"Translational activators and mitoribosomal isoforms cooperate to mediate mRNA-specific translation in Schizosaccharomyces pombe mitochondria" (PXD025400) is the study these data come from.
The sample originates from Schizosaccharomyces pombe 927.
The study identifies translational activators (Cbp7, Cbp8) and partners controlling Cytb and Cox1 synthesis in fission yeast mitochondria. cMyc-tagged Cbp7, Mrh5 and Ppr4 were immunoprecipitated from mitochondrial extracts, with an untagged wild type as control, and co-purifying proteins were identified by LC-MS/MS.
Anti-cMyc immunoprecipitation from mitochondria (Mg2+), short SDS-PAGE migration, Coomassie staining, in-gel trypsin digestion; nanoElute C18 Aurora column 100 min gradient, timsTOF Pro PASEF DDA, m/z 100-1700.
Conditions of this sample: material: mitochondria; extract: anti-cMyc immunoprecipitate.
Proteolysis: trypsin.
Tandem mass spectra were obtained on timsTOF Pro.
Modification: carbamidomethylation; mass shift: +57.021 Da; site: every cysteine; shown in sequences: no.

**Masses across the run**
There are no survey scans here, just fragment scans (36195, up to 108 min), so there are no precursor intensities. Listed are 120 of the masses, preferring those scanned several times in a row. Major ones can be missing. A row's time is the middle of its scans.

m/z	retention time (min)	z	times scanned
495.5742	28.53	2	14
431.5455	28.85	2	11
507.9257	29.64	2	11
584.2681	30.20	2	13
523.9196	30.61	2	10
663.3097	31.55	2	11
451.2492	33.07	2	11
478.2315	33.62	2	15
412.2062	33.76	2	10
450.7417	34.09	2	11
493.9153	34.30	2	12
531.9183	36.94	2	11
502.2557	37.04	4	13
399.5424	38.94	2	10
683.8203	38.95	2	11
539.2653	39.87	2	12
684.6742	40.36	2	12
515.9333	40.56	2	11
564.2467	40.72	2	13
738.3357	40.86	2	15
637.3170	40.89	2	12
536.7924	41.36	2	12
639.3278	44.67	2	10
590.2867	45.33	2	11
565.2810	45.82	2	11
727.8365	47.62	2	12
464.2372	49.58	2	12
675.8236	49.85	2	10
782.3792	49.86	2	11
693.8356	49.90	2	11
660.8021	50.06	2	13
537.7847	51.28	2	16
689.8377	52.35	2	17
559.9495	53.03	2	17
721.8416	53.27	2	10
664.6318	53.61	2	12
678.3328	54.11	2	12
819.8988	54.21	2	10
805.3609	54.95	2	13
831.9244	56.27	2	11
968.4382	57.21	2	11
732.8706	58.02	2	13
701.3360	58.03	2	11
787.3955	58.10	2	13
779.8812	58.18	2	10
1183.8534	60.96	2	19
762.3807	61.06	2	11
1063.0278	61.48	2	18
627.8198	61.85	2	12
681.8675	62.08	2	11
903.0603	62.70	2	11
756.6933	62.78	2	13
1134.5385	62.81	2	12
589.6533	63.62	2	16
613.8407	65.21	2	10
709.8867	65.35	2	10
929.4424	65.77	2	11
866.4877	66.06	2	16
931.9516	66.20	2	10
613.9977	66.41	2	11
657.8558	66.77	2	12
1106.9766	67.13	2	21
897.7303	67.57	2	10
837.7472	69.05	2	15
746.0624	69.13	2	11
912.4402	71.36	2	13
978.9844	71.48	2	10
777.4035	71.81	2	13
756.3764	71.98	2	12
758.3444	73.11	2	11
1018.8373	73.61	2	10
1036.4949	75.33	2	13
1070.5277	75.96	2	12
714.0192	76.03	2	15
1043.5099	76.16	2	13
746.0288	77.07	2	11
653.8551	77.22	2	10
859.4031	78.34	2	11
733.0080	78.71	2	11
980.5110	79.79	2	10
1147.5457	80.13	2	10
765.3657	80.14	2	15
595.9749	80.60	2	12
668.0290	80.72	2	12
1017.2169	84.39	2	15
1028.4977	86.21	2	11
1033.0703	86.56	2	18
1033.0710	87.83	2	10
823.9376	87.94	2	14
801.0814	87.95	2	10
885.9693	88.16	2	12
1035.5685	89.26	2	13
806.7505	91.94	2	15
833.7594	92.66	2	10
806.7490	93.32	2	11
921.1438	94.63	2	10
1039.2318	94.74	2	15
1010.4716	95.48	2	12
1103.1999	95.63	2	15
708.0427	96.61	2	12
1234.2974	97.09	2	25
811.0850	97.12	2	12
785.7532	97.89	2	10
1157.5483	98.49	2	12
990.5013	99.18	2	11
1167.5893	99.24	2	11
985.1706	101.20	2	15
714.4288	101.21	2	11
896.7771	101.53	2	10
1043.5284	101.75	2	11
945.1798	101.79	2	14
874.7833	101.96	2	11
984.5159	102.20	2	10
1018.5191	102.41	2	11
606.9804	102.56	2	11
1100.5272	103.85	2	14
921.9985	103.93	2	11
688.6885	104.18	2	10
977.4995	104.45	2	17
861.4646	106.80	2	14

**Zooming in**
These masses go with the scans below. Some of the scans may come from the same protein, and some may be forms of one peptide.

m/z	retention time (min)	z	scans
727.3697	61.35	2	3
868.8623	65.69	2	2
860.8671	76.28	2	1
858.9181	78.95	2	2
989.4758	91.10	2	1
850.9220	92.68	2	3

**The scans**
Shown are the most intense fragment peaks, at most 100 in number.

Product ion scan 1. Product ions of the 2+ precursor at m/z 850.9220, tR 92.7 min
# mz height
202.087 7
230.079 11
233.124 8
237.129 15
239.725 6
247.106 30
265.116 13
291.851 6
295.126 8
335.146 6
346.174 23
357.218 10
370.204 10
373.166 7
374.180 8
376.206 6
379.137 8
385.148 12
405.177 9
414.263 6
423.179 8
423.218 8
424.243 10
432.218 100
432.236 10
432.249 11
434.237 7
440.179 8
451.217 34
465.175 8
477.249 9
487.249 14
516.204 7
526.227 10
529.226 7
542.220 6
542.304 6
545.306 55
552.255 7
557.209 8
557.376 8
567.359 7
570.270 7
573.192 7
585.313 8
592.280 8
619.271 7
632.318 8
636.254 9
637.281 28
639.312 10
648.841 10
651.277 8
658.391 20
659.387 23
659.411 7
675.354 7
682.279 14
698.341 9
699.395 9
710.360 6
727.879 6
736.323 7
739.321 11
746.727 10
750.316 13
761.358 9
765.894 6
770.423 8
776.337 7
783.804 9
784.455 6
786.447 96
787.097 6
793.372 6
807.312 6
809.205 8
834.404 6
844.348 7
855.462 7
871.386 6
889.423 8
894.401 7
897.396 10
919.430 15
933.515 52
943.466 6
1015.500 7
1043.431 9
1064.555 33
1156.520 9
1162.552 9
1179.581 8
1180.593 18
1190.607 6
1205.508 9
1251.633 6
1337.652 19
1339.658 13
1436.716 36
Sequence: YTVSADMFQLLGEAR, confident, 99%
Protein: Phospholipid-transporting ATPase accessory subunit ivn1 (ivn1, Q96WW4)
Annotation:
247.106	b2-H2O
265.116	b2
346.174	b3-H2O
432.218	y4
451.217	b4
545.306	y5
619.271	b6-H2O
637.281	b6
658.391	y6
750.316	b7-H2O
786.447	y7
933.515	y8
1064.555	y9
1156.520	b10
1162.552	y10-NH3
1179.581	y10
1337.652	y12
1436.716	y13

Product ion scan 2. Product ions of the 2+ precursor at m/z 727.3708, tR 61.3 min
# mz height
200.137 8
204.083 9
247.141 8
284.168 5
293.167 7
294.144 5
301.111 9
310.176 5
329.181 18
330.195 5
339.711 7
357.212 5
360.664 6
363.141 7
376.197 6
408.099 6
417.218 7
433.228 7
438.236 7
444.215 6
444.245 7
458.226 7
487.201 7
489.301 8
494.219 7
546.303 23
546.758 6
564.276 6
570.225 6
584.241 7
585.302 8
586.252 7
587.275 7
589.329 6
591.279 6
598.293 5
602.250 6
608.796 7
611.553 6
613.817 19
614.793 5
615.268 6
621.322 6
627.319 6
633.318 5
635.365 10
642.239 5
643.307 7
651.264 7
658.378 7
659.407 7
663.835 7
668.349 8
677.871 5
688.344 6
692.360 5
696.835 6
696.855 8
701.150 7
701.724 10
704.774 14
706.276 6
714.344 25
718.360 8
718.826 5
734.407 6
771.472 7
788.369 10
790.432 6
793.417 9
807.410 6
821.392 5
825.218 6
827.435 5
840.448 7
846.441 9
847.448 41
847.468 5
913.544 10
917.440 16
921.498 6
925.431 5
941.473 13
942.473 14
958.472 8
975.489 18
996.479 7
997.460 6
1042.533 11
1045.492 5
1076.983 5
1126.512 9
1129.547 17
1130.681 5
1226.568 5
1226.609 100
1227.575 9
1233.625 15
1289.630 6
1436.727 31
Sequence: QVPSTNIEFQYK, confident, 99%
Protein: Phospholipid-transporting ATPase accessory subunit ivn1 (ivn1, Q96WW4)
Annotation:
200.137	a2
310.176	y2
438.236	y3
458.226	int(TNIE)
585.302	y4
613.817	y10^2
627.319	b6
714.344	y5
718.360	precursor-H2O^2
827.435	y6
941.473	y7
942.473	y7+i
1042.533	y8
1129.547	y9
1226.609	y10
1289.630	b11-H2O
Further peaks fit a co-eluting peptide: SLQFEGGSVGLSNR/2 at m/z 725.87, with b3 329.181, y3 376.197, y5 546.303, y9 846.441, y10 975.489

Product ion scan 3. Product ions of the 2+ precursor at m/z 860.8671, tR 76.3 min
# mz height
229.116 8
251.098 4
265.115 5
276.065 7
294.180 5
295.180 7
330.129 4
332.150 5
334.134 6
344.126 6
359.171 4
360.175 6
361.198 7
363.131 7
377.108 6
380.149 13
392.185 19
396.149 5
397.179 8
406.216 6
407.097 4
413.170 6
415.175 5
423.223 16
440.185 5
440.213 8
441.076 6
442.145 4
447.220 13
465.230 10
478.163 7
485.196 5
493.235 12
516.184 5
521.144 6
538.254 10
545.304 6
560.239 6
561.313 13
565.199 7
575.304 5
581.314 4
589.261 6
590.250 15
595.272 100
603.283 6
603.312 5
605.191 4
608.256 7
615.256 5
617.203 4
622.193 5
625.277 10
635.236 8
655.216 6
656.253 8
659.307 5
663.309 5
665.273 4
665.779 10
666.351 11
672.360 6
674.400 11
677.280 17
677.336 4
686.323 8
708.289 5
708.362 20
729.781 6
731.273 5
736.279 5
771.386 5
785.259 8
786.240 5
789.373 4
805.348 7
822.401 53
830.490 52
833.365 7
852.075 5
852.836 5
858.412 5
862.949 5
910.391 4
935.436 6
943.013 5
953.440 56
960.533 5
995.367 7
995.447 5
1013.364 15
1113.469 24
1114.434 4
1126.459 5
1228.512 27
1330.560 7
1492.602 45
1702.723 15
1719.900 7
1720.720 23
Sequence: IDYTDCMNIGDEFK, confident, 99%
Protein: Phospholipid-transporting ATPase accessory subunit ivn1 (ivn1, Q96WW4)
Annotation:
229.116	b2
276.065	int(DC)
294.180	y2
392.185	b3
423.223	y3
493.235	b4
521.144	int(DCMN)
538.254	y4
590.250	b5-H2O
595.272	y5
608.256	b5
665.273	y11^2
708.362	y6
822.401	y7
935.436	y8-H2O
953.440	y8
995.367	b8-H2O
1013.364	b8
1113.469	y9
1126.459	b9
1228.512	y10
1492.602	y12
1720.720	precursor

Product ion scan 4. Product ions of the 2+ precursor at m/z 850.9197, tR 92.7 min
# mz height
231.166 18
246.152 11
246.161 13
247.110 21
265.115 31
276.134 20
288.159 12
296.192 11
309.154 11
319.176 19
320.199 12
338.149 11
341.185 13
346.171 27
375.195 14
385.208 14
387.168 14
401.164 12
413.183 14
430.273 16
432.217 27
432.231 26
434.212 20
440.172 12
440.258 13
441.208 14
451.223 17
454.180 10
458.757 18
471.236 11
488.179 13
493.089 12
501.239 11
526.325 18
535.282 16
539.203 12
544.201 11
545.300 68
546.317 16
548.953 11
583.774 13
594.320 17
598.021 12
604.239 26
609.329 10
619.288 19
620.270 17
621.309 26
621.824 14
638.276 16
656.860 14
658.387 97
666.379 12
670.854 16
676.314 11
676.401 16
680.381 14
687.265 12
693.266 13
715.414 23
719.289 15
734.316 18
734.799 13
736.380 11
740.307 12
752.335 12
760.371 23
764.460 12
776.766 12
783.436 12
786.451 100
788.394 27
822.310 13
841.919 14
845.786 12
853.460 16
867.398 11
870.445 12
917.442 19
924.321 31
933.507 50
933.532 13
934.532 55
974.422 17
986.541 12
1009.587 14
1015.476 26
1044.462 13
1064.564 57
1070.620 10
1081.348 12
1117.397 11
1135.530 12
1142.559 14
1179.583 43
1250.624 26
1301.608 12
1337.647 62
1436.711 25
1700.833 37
Same precursor as scan 1 and at about the same time. Recurring here: that scan's y5, y6, y7, y8, y9, y10, y12 and y13.
Sequence: YTVSADMFQLLGEAR, confident, 99%
Protein: Phospholipid-transporting ATPase accessory subunit ivn1 (ivn1, Q96WW4)
Annotation:
246.152	y2
247.110	b2-H2O
265.115	b2
346.171	b3-H2O
375.195	y3
385.208	y7-NH3^2
432.217	y4
451.223	b4
545.300	y5
658.387	y6
760.371	y14-H2O^2
786.451	y7
841.919	precursor-H2O^2
933.507	y8
1064.564	y9
1179.583	y10
1250.624	y11
1337.647	y12
1436.711	y13
1700.833	precursor

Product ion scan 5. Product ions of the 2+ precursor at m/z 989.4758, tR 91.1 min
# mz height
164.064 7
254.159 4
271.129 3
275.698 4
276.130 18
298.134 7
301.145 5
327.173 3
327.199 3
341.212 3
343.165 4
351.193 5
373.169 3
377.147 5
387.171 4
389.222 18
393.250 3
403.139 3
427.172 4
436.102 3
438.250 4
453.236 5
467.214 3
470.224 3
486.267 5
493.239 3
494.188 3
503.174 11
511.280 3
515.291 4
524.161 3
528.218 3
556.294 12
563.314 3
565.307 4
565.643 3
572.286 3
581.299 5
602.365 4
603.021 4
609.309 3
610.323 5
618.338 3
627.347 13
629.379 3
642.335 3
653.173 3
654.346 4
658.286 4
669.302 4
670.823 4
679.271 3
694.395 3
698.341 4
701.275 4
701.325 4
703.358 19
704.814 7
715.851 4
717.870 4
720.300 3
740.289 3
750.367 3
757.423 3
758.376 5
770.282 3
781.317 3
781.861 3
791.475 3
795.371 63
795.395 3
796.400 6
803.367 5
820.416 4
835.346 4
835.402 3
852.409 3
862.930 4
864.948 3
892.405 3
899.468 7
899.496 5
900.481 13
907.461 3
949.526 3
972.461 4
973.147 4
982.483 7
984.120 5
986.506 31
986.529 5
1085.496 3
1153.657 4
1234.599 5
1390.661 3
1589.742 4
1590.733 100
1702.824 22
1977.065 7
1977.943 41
Sequence: FQIPEEM[Oxidation]TSPVFAFYR, confident, 99%
Protein: Phospholipid-transporting ATPase accessory subunit ivn1 (ivn1, Q96WW4)
Annotation:
276.130	b2
389.222	b3
486.267	b4
556.294	y4
703.358	y5
795.371	y13^2
899.468	y7
986.506	y8
1234.599	y10
1589.742	y13
1702.824	y14
1977.943	precursor

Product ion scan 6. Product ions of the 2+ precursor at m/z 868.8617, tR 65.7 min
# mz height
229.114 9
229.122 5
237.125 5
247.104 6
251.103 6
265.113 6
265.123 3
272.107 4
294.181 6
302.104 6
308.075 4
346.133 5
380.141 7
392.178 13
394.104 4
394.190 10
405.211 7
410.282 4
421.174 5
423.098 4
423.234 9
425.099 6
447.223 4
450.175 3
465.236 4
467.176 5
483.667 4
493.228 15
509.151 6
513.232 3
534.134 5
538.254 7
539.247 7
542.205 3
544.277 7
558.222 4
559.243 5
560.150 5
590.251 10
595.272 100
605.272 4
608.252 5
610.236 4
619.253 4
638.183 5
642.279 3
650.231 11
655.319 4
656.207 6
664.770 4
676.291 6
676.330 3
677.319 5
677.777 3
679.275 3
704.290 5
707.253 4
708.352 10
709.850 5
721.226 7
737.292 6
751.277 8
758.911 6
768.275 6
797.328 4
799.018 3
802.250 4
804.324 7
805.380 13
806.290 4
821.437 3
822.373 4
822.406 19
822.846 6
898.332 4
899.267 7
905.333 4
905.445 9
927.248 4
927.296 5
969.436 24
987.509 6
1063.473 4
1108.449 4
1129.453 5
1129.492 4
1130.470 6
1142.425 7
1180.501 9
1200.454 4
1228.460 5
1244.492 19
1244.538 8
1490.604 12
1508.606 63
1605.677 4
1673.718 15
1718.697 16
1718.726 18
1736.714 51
Relative to scan 3, the neutral mass is about 15.99 Da heavier. Shared peaks include scan 3's b3, b4, b5, y2, y4, y5, y6 and y7. Shifted by that mass: that scan's y8 to 969.436, y9 to 1129.453, y10 to 1244.492, y12 to 1508.606.
Sequence: IDYTDCM[Oxidation]NIGDEFK, confident, 99%
Protein: Phospholipid-transporting ATPase accessory subunit ivn1 (ivn1, Q96WW4)
Annotation:
229.122	b2
294.181	y2
308.075	int(CM[Oxidation])
392.178	b3
405.211	y3-H2O
423.098	int(DCM[Oxidation])
465.236	a4
493.228	b4
538.254	y4
590.251	b5-H2O
595.272	y5
608.252	b5
664.770	y11-NH3^2
708.352	y6
768.275	b6
805.380	y7-NH3
822.406	y7
969.436	y8
1129.453	y9
1244.492	y10
1490.604	y12-H2O
1508.606	y12
1736.714	precursor

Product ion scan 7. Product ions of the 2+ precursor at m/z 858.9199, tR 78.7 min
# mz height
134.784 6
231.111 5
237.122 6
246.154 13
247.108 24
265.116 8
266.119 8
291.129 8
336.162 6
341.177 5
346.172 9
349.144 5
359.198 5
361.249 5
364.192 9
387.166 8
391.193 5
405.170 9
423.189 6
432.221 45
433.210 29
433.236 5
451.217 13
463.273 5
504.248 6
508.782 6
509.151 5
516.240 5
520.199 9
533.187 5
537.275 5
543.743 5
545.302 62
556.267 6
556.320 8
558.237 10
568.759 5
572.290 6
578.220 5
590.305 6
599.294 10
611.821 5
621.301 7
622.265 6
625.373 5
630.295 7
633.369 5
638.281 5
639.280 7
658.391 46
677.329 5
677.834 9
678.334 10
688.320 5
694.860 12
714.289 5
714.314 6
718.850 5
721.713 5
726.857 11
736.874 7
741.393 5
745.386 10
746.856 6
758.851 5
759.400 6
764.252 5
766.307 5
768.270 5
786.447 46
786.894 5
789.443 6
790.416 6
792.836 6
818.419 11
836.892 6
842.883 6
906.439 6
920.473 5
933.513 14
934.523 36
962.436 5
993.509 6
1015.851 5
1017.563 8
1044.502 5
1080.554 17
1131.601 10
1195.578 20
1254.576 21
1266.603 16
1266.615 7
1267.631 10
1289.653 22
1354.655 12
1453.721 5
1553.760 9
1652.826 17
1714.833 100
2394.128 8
Relative to scan 1, the neutral mass is about 16.00 Da heavier. The peaks in common include that scan's b2, b4, y4, y5, y6, y7 and y8. Moved by the same mass: that scan's y9 to 1080.554, y10 to 1195.578.
Sequence: YTVSADM[Oxidation]FQLLGEAR, confident, 99%
Protein: Phospholipid-transporting ATPase accessory subunit ivn1 (ivn1, Q96WW4)
Annotation:
237.122	a2
246.154	y2
247.108	b2-H2O
265.116	b2
346.172	b3-H2O
364.192	b3
432.221	y4
433.210	b4-H2O
451.217	b4
504.248	b5-H2O
545.302	y5
658.391	y6
677.329	y12^2
694.860	y13-CH4SO^2
726.857	y13^2
766.307	b7-H2O
786.447	y7
933.513	y8
1080.554	y9
1195.578	y10
1266.615	y11
1289.653	y12-CH4SO
1553.760	y14

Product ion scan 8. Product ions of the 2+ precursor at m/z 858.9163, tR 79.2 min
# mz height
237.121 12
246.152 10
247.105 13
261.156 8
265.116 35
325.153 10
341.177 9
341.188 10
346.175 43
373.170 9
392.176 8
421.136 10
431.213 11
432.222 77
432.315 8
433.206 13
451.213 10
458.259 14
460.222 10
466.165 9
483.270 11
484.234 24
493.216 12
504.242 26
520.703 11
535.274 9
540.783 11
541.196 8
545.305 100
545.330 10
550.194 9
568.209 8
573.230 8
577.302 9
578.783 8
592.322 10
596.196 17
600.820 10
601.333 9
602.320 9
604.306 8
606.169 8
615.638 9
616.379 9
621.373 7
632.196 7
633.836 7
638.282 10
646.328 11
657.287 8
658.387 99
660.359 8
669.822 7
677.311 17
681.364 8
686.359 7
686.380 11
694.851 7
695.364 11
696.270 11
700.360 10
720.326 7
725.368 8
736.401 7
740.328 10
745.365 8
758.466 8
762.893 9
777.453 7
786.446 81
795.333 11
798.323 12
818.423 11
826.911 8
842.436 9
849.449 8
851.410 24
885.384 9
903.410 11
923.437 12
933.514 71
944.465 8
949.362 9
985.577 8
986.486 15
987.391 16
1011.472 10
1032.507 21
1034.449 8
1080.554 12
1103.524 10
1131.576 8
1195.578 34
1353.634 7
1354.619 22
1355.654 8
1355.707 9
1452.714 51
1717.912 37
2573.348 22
Same precursor as scan 7. The peaks in common include that scan's y2, y4, y5, y6, y7, y8, y9 and y10.
Sequence: YTVSADM[Oxidation]FQLLGEAR, confident, 99%
Protein: Phospholipid-transporting ATPase accessory subunit ivn1 (ivn1, Q96WW4)
Annotation:
237.121	a2
246.152	y2
247.105	b2-H2O
265.116	b2
346.175	b3-H2O
373.170	int(VSAD)
421.136	int(SADM[Oxidation])
432.222	y4
433.206	b4-H2O
451.213	b4
458.259	y8-H2O^2
504.242	b5-H2O
540.783	y9^2
545.305	y5
658.387	y6
786.446	y7
826.911	precursor-CH4SO^2
933.514	y8
1080.554	y9
1131.576	y10-CH4SO
1195.578	y10
1353.634	y12
1452.714	y13

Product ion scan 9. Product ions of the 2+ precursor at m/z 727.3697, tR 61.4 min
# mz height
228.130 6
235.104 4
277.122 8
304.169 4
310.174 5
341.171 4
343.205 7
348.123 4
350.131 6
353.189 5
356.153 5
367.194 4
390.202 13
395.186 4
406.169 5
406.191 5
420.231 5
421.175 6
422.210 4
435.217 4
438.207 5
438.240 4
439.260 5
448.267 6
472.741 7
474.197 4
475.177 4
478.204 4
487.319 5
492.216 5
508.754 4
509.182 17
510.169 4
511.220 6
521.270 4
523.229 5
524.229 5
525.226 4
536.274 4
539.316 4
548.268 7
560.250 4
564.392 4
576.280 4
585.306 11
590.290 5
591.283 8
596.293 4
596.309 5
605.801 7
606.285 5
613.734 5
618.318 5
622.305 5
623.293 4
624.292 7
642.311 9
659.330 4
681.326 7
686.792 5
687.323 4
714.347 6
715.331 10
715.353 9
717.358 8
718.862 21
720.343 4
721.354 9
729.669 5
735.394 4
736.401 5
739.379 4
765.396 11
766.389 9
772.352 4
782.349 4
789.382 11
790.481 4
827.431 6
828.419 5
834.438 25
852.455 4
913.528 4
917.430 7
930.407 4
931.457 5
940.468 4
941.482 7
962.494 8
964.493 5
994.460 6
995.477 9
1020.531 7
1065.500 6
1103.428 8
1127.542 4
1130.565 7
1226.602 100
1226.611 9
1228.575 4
Same precursor as scan 2 and at about the same time. Shared peaks include scan 2's y2, y3, y4, y5, y6, y7 and y10.
Sequence: QVPSTNIEFQYK, confident, 99%
Protein: Phospholipid-transporting ATPase accessory subunit ivn1 (ivn1, Q96WW4)
Annotation:
310.174	y2
390.202	int(IEF)
395.186	b4-NH3
438.240	y3
585.306	y4
642.311	int(PSTNIE)
714.347	y5
718.862	precursor-NH3^2
827.431	y6
941.482	y7
1127.542	b10-NH3
1226.602	y10

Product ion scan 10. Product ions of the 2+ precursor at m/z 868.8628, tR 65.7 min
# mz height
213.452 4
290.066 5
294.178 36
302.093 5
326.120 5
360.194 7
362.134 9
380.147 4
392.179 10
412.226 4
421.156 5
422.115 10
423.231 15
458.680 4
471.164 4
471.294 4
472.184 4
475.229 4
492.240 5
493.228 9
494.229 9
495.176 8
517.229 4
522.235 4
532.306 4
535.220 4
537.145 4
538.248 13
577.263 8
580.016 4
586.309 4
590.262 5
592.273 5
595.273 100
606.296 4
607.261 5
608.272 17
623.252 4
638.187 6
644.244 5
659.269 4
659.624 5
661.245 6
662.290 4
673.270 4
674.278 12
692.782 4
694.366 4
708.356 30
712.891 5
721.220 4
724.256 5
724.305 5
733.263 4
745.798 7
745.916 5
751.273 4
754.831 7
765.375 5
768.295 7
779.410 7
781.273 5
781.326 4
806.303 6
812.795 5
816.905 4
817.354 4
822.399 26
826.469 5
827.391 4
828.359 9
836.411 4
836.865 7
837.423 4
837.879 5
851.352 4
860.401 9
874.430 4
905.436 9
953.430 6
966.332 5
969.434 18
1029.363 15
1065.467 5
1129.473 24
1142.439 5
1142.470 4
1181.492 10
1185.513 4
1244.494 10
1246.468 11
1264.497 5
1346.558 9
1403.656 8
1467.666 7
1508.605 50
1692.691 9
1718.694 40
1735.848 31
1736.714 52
Same precursor as scan 6 and at about the same time. Recurring here: scan 6's y4, y5, y6, y7, y8, y9, y10 and y12.
Sequence: IDYTDCM[Oxidation]NIGDEFK, confident, 99%
Protein: Phospholipid-transporting ATPase accessory subunit ivn1 (ivn1, Q96WW4)
Annotation:
294.178	y2
362.134	int(DYT-H2O)
380.147	int(DYT)
392.179	b3
422.115	int(CM[Oxidation]N)
423.231	y3
493.228	b4
537.145	int(DCM[Oxidation]N)
538.248	y4
577.263	y5-H2O
595.273	y5
673.270	y11^2
708.356	y6
745.798	y12-H2O^2
768.295	b6
822.399	y7
836.865	precursor-CH4SO^2
905.436	y8-CH4SO
969.434	y8
1029.363	b8
1065.467	y9-CH4SO
1129.473	y9
1142.439	b9
1244.494	y10
1508.605	y12
1736.714	precursor

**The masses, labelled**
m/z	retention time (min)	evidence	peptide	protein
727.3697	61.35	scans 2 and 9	QVPSTNIEFQYK	ivn1
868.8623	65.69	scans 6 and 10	IDYTDCM[Oxidation]NIGDEFK	ivn1
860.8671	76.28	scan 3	IDYTDCMNIGDEFK	ivn1
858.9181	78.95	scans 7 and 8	YTVSADM[Oxidation]FQLLGEAR	ivn1
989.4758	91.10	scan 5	FQIPEEM[Oxidation]TSPVFAFYR	ivn1
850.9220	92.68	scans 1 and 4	YTVSADMFQLLGEAR	ivn1

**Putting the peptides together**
- Scans 1, 2, 3, 4, 5, 6, 7, 8, 9 and 10: 4 peptides of Phospholipid-transporting ATPase accessory subunit ivn1 (ivn1, Q96WW4). These scans cover residues 70-95, 115-130 and 141-155 of its 371 residues.